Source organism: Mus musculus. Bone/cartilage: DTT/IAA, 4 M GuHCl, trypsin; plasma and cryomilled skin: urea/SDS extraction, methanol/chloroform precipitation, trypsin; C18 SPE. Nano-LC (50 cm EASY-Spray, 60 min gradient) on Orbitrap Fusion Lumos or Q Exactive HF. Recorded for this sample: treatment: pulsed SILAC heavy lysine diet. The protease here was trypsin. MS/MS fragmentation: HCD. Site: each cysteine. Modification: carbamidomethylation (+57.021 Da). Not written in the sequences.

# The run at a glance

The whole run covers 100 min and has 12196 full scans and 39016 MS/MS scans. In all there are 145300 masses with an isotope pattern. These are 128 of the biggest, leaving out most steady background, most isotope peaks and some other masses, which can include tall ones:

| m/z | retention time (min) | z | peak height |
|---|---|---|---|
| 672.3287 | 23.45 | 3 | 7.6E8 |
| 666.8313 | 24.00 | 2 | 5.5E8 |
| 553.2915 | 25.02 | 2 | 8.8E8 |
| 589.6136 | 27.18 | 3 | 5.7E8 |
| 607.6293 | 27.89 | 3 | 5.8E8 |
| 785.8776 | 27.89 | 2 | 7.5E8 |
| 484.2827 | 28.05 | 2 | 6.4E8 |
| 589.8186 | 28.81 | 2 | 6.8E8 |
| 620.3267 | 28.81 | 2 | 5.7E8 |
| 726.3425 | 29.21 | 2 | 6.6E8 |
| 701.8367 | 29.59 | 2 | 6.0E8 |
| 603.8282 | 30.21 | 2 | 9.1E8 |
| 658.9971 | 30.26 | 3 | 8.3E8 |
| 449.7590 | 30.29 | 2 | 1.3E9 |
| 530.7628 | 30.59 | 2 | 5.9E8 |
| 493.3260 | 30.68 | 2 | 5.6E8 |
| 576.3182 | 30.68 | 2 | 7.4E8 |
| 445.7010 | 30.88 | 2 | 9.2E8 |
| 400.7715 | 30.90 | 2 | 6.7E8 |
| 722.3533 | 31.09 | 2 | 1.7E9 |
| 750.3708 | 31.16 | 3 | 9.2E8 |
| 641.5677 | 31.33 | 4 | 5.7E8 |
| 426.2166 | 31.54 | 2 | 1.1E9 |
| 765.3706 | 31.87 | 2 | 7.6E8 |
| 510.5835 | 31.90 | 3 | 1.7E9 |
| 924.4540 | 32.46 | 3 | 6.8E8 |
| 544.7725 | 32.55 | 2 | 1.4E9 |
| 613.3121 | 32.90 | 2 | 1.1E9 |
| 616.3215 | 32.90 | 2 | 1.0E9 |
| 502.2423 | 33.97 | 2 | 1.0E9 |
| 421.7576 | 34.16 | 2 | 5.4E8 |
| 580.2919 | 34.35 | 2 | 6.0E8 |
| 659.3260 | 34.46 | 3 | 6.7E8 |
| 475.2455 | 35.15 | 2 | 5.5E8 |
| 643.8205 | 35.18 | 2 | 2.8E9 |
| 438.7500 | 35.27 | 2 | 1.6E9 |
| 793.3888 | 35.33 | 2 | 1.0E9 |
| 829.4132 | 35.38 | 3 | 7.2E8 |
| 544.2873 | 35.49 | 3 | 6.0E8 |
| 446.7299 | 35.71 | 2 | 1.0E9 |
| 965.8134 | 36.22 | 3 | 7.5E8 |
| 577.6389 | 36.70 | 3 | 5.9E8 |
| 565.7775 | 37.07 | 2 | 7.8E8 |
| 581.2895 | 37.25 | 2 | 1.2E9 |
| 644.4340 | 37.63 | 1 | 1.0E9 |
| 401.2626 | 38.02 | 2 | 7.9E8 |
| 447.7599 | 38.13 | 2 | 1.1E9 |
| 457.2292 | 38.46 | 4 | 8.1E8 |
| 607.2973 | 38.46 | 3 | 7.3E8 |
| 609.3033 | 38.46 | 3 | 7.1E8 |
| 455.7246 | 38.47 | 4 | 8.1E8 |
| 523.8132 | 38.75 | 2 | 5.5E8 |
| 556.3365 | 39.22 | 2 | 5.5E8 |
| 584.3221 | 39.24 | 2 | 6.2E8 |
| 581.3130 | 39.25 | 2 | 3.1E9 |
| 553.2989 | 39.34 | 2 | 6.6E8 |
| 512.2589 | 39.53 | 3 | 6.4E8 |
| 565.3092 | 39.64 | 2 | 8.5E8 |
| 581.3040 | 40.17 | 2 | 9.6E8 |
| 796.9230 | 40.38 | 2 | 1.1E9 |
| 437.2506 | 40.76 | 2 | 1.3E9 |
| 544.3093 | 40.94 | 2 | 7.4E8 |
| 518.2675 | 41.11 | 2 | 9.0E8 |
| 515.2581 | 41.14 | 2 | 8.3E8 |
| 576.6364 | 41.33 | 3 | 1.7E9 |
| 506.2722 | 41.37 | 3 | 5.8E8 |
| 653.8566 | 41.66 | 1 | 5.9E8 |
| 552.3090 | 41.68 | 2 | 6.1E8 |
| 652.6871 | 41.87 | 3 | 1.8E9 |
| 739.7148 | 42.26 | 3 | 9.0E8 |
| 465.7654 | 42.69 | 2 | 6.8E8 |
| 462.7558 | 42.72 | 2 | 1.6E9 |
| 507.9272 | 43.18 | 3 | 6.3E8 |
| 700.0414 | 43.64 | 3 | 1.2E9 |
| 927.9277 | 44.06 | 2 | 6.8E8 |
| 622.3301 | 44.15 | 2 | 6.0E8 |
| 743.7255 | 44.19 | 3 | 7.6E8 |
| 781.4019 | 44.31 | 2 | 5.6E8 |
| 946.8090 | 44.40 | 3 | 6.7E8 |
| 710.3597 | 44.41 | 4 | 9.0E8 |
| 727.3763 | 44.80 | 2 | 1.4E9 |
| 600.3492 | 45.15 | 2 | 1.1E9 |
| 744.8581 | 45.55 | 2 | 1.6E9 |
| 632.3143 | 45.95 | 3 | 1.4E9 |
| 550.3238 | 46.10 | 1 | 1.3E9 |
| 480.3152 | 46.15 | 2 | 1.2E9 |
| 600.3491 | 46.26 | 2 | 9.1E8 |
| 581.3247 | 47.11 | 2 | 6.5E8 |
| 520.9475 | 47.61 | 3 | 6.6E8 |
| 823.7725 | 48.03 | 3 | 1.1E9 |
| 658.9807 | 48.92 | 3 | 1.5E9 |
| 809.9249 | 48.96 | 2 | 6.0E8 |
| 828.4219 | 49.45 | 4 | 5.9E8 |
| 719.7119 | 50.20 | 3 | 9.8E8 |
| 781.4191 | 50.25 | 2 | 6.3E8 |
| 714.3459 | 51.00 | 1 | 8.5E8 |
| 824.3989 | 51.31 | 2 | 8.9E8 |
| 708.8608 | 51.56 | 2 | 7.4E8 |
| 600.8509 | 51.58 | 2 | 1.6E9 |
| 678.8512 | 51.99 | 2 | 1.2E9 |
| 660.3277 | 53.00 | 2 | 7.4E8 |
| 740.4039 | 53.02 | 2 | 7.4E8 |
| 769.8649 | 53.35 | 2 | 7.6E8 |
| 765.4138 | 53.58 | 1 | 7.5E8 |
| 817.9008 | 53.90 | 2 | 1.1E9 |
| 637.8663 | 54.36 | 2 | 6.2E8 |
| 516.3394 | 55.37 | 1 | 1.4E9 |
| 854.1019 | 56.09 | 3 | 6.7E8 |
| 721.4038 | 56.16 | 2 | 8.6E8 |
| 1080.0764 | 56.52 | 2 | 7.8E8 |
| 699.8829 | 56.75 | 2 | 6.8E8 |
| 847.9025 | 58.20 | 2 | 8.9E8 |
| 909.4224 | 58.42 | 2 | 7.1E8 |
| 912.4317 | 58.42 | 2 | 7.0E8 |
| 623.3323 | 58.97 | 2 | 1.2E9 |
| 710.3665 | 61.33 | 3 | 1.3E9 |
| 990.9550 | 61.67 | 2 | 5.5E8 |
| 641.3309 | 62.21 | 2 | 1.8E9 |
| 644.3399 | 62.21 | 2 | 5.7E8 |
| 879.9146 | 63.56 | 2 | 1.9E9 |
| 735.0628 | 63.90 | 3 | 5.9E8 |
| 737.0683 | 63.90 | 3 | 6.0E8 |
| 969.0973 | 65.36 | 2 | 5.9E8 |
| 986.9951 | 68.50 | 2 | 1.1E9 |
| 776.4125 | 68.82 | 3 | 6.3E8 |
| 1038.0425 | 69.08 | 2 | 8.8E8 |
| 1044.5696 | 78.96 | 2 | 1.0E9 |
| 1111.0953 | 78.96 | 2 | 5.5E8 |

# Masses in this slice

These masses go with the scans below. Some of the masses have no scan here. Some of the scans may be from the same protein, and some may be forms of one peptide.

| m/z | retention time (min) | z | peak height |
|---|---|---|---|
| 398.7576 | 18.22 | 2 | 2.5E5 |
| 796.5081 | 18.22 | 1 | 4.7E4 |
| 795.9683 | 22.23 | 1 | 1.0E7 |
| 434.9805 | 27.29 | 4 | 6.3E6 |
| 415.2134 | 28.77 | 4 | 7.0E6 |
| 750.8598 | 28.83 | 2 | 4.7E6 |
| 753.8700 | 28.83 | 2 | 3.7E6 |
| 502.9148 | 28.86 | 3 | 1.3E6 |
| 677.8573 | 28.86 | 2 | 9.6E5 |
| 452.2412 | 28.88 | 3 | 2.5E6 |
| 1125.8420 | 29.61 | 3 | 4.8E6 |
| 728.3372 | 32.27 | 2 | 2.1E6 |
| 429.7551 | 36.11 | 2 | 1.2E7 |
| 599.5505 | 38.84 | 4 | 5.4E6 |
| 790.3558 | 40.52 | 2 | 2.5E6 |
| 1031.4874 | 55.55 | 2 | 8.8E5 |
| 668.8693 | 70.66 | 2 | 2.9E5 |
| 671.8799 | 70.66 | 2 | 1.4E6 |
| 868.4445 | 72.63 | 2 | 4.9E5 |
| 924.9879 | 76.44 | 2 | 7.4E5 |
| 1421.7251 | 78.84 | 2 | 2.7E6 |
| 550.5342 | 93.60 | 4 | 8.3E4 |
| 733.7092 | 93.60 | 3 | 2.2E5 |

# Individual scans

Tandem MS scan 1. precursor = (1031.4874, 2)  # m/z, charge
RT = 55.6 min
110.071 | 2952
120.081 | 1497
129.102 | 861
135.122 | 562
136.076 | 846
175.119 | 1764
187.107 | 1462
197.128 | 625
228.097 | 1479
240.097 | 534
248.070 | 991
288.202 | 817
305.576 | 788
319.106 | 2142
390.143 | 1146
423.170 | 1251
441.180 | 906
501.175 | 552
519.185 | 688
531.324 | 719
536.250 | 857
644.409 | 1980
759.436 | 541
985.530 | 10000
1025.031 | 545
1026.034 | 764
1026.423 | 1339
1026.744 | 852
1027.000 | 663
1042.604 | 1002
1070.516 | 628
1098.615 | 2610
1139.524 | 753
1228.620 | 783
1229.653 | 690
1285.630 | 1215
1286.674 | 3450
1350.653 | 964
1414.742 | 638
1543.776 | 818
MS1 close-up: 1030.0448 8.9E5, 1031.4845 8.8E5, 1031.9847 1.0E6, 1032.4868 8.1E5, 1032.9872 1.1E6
Assigned peaks:
175.119	y1
288.202	y2
531.324	y5
644.409	y6
759.436	y7
985.530	y9
1098.615	y10
1229.653	y11
1286.674	y12
1414.742	y13
1543.776	y14
248.070	b2
319.106	b3
390.143	b4
519.185	b5
501.175	b5-H2O
ID: SCAAEEQGMLPEDLSGVIR (firm)
Source protein: Guanine nucleotide-binding protein G(i) subunit alpha-2 (Gnai2, P08752)

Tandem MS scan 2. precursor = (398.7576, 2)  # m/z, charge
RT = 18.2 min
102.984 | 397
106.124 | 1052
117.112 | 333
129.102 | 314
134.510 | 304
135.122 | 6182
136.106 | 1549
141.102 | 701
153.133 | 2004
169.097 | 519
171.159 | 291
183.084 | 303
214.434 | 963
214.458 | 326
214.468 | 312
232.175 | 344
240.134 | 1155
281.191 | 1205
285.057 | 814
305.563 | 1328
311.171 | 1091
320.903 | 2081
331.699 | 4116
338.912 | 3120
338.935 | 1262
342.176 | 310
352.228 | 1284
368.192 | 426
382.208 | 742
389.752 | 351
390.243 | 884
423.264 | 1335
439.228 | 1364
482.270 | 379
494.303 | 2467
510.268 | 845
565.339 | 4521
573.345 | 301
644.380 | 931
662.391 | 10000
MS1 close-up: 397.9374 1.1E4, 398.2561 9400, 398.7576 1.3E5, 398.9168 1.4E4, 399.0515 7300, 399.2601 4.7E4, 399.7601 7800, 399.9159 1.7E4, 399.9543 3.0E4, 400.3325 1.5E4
Assigned peaks:
153.133	y1
281.191	y3
352.228	y4
423.264	y5
494.303	y6
565.339	y7
662.391	y8
331.699	y8^2+
232.175	b2
573.345	b7
644.380	b8
135.122	y1-H2O
136.106	y1-NH3
389.752	precursor-H2O^2+
390.243	precursor-NH3^2+
141.102	PA-CO internal
169.097	PA internal
240.134	PAA internal
311.171	PAAA internal
382.208	PAAAA internal
439.228	PAAAAG internal
ID: K[+6.0201]PAAAAGAK[+6.0201] (firm)
Source protein: Histone H1.3 (H1-3, P43277) (or a close relative)

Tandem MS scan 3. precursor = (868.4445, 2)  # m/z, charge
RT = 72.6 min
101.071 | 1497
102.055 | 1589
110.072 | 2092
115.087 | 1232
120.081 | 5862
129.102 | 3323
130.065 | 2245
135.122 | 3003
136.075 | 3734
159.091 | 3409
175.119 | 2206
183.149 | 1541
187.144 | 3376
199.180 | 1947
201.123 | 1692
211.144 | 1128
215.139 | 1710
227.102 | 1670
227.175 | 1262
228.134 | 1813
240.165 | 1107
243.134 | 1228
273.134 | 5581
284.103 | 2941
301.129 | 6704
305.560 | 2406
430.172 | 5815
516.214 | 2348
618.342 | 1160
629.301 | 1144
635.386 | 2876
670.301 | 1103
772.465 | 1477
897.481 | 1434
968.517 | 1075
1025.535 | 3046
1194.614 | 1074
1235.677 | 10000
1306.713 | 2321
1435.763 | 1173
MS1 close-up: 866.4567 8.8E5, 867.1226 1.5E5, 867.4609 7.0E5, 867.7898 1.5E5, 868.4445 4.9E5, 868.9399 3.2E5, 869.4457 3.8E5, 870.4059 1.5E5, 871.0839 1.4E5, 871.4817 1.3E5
Assigned peaks:
175.119	y1
635.386	y5
897.481	y7
968.517	y8
1025.535	y9
1235.677	y11
618.342	y11^2+
1306.713	y12
1435.763	y13
301.129	b2
430.172	b3
284.103	b2-NH3
273.134	a2
183.149	PL-CO internal
199.180	LL-CO internal
211.144	PL internal
227.175	LL internal
102.055	immonium E
120.081	immonium F
159.091	immonium W
ID: NWEAPLGAFDSFLLR (firm)
Source protein: Tenascin XB (Tnxb, A0A5F8MPH8)

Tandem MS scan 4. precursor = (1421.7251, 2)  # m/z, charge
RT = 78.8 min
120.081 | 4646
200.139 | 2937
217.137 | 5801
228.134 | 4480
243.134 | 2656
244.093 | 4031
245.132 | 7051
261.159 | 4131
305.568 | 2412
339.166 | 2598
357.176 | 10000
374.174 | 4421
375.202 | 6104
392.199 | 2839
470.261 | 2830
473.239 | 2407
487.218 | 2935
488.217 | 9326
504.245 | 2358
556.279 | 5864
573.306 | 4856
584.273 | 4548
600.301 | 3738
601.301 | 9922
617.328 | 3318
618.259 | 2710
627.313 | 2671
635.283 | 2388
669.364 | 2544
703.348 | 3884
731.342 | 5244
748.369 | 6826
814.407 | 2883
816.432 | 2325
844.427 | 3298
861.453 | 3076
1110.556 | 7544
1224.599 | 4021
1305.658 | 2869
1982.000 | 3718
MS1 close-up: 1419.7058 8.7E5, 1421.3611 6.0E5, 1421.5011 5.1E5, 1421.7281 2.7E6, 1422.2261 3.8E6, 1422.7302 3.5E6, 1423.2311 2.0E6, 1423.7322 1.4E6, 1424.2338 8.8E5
Assigned peaks:
814.407	y7
1110.556	y10
1224.599	y11
1982.000	y18
245.132	b2
374.174	b3
488.217	b4
601.301	b5
748.369	b6
861.453	b7
584.273	b5-NH3
731.342	b6-NH3
844.427	b7-NH3
217.137	a2
573.306	a5
200.139	NI-CO internal
228.134	NI internal
243.134	LE internal
244.093	EN internal
261.159	IF internal
339.166	LEN-H2O internal
357.176	LEN internal
375.202	NIF internal
470.261	LENI internal
473.239	PVFE internal
504.245	ENIF internal
120.081	immonium F
ID: MLENIFLPVFEATINPQAHPDLSVF (good)
Source protein: AMP deaminase 1 (Ampd1, Q3V1D3)

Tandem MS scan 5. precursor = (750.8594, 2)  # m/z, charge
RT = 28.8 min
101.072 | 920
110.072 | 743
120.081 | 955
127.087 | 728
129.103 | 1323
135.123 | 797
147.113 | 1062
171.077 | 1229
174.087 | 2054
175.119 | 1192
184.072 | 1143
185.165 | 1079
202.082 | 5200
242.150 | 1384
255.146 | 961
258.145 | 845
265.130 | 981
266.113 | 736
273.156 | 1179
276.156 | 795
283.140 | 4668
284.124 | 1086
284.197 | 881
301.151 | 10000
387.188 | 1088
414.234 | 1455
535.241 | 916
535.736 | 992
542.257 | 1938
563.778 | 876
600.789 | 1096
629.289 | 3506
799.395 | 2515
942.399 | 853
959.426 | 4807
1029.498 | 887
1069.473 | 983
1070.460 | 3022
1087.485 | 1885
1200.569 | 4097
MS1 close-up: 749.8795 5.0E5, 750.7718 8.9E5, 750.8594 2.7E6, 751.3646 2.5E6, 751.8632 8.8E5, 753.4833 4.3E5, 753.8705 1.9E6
Assigned peaks:
147.113	y1
276.156	y2
542.257	y4
629.289	y5
799.395	y7
959.426	y8
1087.485	y9
1200.569	y10
600.789	y10^2+
202.082	b2
301.151	b3
414.234	b4
129.103	y1-H2O
258.145	y2-H2O
387.188	y3-H2O
942.399	y8-NH3
1069.473	y9-H2O
1070.460	y9-NH3
535.241	y9-H2O^2+
535.736	y9-NH3^2+
184.072	b2-H2O
283.140	b3-H2O
284.124	b3-NH3
174.087	a2
273.156	a3
242.150	LQ internal
101.072	immonium Q
110.072	immonium H
ID: NSVLQCGISHEEK (firm)
Source protein: AMP deaminase 1 (Ampd1, Q3V1D3)

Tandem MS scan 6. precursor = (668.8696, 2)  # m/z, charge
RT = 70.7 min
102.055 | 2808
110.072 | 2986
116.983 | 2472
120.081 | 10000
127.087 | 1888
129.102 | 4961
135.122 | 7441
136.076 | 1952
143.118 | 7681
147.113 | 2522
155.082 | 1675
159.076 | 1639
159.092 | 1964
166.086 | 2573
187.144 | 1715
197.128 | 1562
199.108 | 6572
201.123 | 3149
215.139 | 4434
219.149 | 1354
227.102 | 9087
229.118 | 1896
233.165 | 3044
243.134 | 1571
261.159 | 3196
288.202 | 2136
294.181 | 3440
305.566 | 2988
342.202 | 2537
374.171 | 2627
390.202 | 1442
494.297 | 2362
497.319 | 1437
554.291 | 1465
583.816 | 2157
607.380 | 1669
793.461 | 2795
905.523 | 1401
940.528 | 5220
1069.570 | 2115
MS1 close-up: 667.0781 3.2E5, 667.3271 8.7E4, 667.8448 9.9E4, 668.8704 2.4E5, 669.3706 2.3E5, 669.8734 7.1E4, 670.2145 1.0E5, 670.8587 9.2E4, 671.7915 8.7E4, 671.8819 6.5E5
Assigned peaks:
147.113	y1
294.181	y2
494.297	y4
607.380	y5
793.461	y6
940.528	y7
1069.570	y8
583.816	y9^2+
129.102	y1-H2O
143.118	a2
374.171	PEF internal
102.055	immonium E
120.081	immonium F
159.092	immonium W
ID: GIPEFWLTVFK (firm)
Source protein: Nucleosome assembly protein 1-like 1 (Nap1l1, P28656)

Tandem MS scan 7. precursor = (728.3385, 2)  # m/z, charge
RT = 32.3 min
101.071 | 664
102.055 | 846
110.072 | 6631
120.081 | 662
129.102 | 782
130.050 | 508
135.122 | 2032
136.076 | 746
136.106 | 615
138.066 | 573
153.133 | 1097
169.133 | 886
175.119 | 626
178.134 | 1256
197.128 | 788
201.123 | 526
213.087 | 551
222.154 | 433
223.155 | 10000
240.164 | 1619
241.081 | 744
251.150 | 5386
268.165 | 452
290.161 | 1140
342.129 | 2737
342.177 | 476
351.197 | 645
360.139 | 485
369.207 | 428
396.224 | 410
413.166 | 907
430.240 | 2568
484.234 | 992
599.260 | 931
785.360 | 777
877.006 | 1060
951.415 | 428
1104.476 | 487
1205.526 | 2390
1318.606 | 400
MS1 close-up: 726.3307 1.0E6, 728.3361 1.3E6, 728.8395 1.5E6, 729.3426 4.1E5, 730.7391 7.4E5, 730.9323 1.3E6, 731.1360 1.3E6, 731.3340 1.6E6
Assigned peaks:
153.133	y1
240.164	y2
369.207	y3
484.234	y4
599.260	y5
785.360	y7
1104.476	y10
1205.526	y11
1318.606	y12
251.150	b2
135.122	y1-H2O
136.106	y1-NH3
222.154	y2-H2O
351.197	y3-H2O
223.155	a2
102.055	immonium E
110.072	immonium H
120.081	immonium F
ID: HITGFDSVDDESK[+6.0201] (firm)
Source protein: AMP deaminase 1 (Ampd1, Q3V1D3)

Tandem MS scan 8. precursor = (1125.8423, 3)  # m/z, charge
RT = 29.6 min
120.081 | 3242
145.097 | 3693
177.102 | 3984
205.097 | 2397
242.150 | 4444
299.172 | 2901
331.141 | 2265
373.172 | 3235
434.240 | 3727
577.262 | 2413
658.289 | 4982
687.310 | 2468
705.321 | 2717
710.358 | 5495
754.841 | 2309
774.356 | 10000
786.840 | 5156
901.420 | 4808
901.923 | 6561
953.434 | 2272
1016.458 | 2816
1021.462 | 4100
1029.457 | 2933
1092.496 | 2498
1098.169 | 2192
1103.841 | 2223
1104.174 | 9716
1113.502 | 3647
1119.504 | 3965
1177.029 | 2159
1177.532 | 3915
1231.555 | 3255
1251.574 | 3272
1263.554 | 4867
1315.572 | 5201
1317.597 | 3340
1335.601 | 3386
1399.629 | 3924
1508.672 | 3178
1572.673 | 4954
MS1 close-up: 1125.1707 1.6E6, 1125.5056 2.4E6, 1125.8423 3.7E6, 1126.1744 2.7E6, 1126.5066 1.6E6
Assigned peaks: no assignments
ID: none found

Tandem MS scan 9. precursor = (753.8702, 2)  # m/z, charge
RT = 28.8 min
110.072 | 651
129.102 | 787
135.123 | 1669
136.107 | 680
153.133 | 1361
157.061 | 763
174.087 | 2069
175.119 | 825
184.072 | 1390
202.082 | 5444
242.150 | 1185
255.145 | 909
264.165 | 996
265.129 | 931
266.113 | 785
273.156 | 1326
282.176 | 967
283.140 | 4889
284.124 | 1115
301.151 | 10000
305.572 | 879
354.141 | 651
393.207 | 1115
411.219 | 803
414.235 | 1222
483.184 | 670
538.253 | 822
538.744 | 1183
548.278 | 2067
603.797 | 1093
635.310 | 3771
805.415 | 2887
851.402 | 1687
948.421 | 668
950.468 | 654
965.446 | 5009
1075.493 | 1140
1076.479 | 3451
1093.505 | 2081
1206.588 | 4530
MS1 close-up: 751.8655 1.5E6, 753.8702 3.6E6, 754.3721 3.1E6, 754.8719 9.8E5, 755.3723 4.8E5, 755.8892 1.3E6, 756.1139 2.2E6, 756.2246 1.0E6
Compared with scan 5, the neutral mass is about 6.02 Da heavier. Shared peaks include scan 5's b2, b3 and b4. Moved by the same mass: scan 5's y1 to 153.133, y2 to 282.176, y4 to 548.278, y5 to 635.310, y7 to 805.415.
Assigned peaks:
153.133	y1
282.176	y2
411.219	y3
548.278	y4
635.310	y5
805.415	y7
965.446	y8
1093.505	y9
1206.588	y10
603.797	y10^2+
202.082	b2
301.151	b3
414.235	b4
135.123	y1-H2O
136.107	y1-NH3
264.165	y2-H2O
393.207	y3-H2O
948.421	y8-NH3
1075.493	y9-H2O
1076.479	y9-NH3
538.253	y9-H2O^2+
538.744	y9-NH3^2+
184.072	b2-H2O
283.140	b3-H2O
284.124	b3-NH3
174.087	a2
273.156	a3
242.150	LQ internal
354.141	SHE internal
483.184	SHEE internal
110.072	immonium H
ID: NSVLQCGISHEEK[+6.0201] (firm)
Source protein: AMP deaminase 1 (Ampd1, Q3V1D3)

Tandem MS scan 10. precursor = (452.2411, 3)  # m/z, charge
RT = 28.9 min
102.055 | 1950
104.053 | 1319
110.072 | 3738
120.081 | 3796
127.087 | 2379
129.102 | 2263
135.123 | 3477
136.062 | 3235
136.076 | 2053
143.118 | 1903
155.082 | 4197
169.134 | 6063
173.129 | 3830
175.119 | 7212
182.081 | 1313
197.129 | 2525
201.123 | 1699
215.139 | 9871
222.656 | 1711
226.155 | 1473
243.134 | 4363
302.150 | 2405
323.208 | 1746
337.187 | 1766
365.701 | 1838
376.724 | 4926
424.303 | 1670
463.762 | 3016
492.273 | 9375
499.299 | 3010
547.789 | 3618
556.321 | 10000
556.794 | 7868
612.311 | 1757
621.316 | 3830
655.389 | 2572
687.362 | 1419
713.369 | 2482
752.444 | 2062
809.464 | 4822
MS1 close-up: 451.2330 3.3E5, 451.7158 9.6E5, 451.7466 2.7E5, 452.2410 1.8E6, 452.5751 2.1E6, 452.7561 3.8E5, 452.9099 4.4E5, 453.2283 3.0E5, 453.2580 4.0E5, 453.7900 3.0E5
Assigned peaks:
175.119	y1
222.656	y3^2+
337.187	y5^2+
365.701	y6^2+
463.762	y8^2+
492.273	y9^2+
556.794	y10^2+
621.316	y11^2+
243.134	b2
713.369	y6-NH3
547.789	y10-H2O^2+
612.311	y11-H2O^2+
215.139	a2
127.087	GP-CO internal
155.082	GP internal
169.134	PV-CO internal
197.129	PV internal
102.055	immonium E
ID: LEEGPVGNDIRR (firm)
Source protein: AMP deaminase 1 (Ampd1, Q3V1D3)

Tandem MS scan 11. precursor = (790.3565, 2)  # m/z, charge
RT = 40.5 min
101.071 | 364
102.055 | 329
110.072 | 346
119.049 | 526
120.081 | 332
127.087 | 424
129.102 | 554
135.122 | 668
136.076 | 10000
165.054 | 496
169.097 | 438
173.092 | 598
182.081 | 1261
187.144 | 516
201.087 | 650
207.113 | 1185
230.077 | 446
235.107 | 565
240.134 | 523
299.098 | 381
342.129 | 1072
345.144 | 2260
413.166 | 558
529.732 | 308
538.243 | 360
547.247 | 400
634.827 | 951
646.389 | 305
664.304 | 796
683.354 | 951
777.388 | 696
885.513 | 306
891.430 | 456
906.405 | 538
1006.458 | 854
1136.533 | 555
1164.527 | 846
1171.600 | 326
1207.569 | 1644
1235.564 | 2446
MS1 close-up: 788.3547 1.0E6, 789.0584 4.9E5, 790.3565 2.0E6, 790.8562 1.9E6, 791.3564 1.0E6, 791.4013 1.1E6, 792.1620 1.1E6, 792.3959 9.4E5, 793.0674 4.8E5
Assigned peaks:
182.081	y1
345.144	y2
664.304	b5
777.388	b6
891.430	b7
1006.458	b8
547.247	b9^2+
1164.527	b10
1235.564	b11
538.243	b9-H2O^2+
1136.533	a10
1207.569	a11
207.113	AY-CO internal
230.077	ND internal
235.107	AY internal
101.071	immonium Q
102.055	immonium E
136.076	immonium Y
ID: SREYQLNDSAAYY (firm)
Source protein: Guanine nucleotide-binding protein G(i) subunit alpha-2 (Gnai2, P08752) (or a close relative)

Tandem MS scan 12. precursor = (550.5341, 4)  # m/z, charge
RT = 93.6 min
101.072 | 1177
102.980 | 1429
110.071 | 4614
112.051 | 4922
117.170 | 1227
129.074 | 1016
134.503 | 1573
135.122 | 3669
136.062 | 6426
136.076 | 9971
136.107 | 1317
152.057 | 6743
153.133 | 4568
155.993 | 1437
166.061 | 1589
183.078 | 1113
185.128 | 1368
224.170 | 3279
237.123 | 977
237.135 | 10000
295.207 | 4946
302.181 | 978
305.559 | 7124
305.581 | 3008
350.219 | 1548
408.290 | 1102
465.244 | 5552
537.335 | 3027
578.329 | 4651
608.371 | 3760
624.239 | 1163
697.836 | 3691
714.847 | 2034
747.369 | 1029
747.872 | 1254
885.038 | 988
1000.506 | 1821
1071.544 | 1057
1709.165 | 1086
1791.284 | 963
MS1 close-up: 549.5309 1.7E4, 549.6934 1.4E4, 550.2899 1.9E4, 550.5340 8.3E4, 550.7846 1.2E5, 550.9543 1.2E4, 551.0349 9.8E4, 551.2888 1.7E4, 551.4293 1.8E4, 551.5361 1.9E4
Assigned peaks:
153.133	y1
224.170	y2
295.207	y3
408.290	y4
537.335	y5
608.371	y6
1000.506	y9
1071.544	y10
697.836	y13^2+
747.369	y14^2+
237.135	b2
350.219	b3
465.244	b4
578.329	b5
714.847	b13^2+
135.122	y1-H2O
136.107	y1-NH3
185.128	IA internal
101.072	immonium Q
110.071	immonium H
136.076	immonium Y
747.872	y14^2+ iso1
ID: VHLDIQVGEHANDYAEIAAK[+6.0201] (firm)
Source protein: Transmembrane emp24 domain-containing protein 9 (Tmed9, Q99KF1)

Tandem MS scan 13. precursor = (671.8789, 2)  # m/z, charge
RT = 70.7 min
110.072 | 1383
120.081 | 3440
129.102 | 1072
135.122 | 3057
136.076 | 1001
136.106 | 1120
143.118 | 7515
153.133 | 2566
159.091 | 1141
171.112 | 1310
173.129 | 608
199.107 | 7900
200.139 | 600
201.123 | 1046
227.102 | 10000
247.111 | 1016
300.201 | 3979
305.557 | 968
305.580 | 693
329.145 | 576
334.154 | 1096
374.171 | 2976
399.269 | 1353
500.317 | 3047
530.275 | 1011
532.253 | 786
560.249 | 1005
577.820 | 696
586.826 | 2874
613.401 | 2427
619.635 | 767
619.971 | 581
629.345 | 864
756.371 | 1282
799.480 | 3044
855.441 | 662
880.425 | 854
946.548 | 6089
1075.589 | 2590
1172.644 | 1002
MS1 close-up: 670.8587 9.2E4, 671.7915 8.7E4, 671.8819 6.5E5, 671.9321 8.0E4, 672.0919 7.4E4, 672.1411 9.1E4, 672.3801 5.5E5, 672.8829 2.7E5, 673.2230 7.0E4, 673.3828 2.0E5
Compared with scan 6, the neutral mass is about 6.02 Da heavier. Moved by the same mass: that scan's y1 to 153.133, y2 to 300.201, y4 to 500.317, y5 to 613.401, y6 to 799.480.
Assigned peaks:
153.133	y1
300.201	y2
399.269	y3
500.317	y4
613.401	y5
799.480	y6
946.548	y7
1075.589	y8
1172.644	y9
586.826	y9^2+
171.112	b2
135.122	y1-H2O
136.106	y1-NH3
577.820	y9-H2O^2+
143.118	a2
173.129	TV-CO internal
199.107	PE-CO internal
201.123	TV internal
227.102	PE internal
334.154	FW internal
374.171	PEF internal
560.249	PEFW internal
120.081	immonium F
159.091	immonium W
ID: GIPEFWLTVFK[+6.0201] (firm)
Source protein: Nucleosome assembly protein 1-like 1 (Nap1l1, P28656)

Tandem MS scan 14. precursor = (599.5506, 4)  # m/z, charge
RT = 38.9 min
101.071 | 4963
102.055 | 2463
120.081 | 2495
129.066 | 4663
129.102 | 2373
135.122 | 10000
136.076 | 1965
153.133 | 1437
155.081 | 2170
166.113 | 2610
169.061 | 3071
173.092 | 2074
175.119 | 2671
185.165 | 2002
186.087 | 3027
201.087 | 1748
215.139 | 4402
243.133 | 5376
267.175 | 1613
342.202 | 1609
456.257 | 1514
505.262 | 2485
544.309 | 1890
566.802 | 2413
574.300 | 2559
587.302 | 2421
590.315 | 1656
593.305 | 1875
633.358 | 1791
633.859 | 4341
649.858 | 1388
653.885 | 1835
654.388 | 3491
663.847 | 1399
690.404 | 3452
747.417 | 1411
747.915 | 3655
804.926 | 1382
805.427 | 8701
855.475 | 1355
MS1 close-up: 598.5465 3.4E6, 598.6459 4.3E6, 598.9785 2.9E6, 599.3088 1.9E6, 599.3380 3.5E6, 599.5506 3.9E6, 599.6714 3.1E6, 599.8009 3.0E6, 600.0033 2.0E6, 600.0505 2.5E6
Assigned peaks:
153.133	y1
267.175	y2
129.066	b2
135.122	y1-H2O
101.071	a2
102.055	immonium E
ID: GAAEDGDK[+6.0201]LDIGNTEMK[+6.0201]LEENK[+6.0201] (tentative)
Source protein: B-cell receptor-associated protein 31 (Bcap31, Q61335), if the peptide is right

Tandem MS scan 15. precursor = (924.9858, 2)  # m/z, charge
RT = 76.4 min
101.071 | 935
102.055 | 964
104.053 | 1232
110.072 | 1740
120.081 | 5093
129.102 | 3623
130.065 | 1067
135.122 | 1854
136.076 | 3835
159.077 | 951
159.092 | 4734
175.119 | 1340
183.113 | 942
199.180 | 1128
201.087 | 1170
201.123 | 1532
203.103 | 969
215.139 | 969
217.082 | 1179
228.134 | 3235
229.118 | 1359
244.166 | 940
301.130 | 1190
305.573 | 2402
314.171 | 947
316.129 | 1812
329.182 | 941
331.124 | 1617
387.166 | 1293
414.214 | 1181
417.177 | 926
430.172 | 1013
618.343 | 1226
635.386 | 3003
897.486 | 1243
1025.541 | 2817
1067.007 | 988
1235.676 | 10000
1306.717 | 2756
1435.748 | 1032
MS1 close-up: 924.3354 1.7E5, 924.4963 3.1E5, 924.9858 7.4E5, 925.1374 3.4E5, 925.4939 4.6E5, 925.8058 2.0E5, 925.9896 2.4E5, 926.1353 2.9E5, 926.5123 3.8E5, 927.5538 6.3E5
Against scan 3, this peptide measures about 113.08 Da heavier. Recurring here: that scan's y1, y5, y7, y9, y11, y11^2+, y12 and y13. Shifted by that mass: scan 3's b2 to 414.214 (b3 here).
Assigned peaks:
175.119	y1
635.386	y5
897.486	y7
1025.541	y9
1235.676	y11
618.343	y11^2+
1306.717	y12
1435.748	y13
228.134	b2
414.214	b3
201.087	EA internal
301.130	NW internal
316.129	WE internal
387.166	WEA internal
430.172	NWE internal
102.055	immonium E
120.081	immonium F
159.092	immonium W
ID: LNWEAPLGAFDSFLLR (firm)
Source protein: Tenascin XB (Tnxb, A0A5F8MPH8)

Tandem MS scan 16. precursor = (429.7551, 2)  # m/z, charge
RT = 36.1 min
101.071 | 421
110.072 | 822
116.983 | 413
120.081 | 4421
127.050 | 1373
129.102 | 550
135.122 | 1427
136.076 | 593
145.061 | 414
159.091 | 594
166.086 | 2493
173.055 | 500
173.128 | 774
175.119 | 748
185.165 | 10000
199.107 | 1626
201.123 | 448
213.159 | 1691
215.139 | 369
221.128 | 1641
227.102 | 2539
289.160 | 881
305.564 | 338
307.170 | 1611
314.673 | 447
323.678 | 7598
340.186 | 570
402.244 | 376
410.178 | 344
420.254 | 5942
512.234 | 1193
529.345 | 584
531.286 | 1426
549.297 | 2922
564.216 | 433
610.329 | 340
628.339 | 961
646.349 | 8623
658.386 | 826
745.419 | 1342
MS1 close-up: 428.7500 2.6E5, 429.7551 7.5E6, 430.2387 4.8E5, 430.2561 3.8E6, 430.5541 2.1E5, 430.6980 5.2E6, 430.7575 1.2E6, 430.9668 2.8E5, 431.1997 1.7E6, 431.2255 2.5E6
Assigned peaks:
175.119	y1
529.345	y4
658.386	y5
745.419	y6
201.123	b2
173.128	a2
101.071	immonium Q
ID: LSELQLR (fair)
Source protein: Transmembrane emp24 domain-containing protein 9 (Tmed9, Q99KF1), if the peptide is right

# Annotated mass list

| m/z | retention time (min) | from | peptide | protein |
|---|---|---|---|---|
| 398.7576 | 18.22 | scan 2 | K[+6.0201]PAAAAGAK[+6.0201] | H1-3 (or a close relative) |
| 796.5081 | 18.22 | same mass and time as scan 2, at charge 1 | K[+6.0201]PAAAAGAK[+6.0201] | H1-3 (or a close relative) |
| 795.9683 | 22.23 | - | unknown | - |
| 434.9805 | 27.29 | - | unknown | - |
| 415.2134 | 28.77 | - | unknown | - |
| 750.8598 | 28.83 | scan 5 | NSVLQCGISHEEK | Ampd1 |
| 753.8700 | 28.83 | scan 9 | NSVLQCGISHEEK[+6.0201] | Ampd1 |
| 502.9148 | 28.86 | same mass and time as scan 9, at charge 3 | NSVLQCGISHEEK[+6.0201] | Ampd1 |
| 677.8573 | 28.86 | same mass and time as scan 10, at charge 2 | LEEGPVGNDIRR | Ampd1 |
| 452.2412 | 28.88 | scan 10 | LEEGPVGNDIRR | Ampd1 |
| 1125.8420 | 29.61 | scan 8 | unknown | - |
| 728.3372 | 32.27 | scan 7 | HITGFDSVDDESK[+6.0201] | Ampd1 |
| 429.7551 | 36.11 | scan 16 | LSELQLR (uncertain) | Tmed9, if the peptide is right |
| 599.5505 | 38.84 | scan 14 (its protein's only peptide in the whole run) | GAAEDGDK[+6.0201]LDIGNTEMK[+6.0201]LEENK[+6.0201] (only a guess) | Bcap31, if the peptide is right (rests on one peptide) |
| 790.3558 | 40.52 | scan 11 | SREYQLNDSAAYY | Gnai2 (or a close relative) |
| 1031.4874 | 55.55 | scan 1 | SCAAEEQGMLPEDLSGVIR | Gnai2 |
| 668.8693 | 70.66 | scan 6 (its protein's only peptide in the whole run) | GIPEFWLTVFK | Nap1l1 (rests on one peptide) |
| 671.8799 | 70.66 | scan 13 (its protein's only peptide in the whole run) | GIPEFWLTVFK[+6.0201] | Nap1l1 (rests on one peptide) |
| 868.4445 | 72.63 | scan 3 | NWEAPLGAFDSFLLR | Tnxb |
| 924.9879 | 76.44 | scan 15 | LNWEAPLGAFDSFLLR | Tnxb |
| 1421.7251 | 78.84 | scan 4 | MLENIFLPVFEATINPQAHPDLSVF | Ampd1 |
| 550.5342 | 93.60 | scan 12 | VHLDIQVGEHANDYAEIAAK[+6.0201] | Tmed9 |
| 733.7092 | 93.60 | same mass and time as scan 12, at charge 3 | VHLDIQVGEHANDYAEIAAK[+6.0201] | Tmed9 |

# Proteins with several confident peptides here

- Scans 1 and 11: 2 peptides of Guanine nucleotide-binding protein G(i) subunit alpha-2 (Gnai2, P08752). These scans cover residues 111-129 and 144-156 of its 355 residues. 1 of the peptides could also come from a close relative.
- Scans 3 and 15: 2 peptides of Tenascin XB (Tnxb, A0A5F8MPH8). These scans cover residues 3785-3800 of its 4356 residues.
- Scans 4, 5, 7, 9 and 10: 4 peptides of AMP deaminase 1 (Ampd1, Q3V1D3). These scans cover residues 476-500, 503-515, 683-695 and 704-715 of its 745 residues.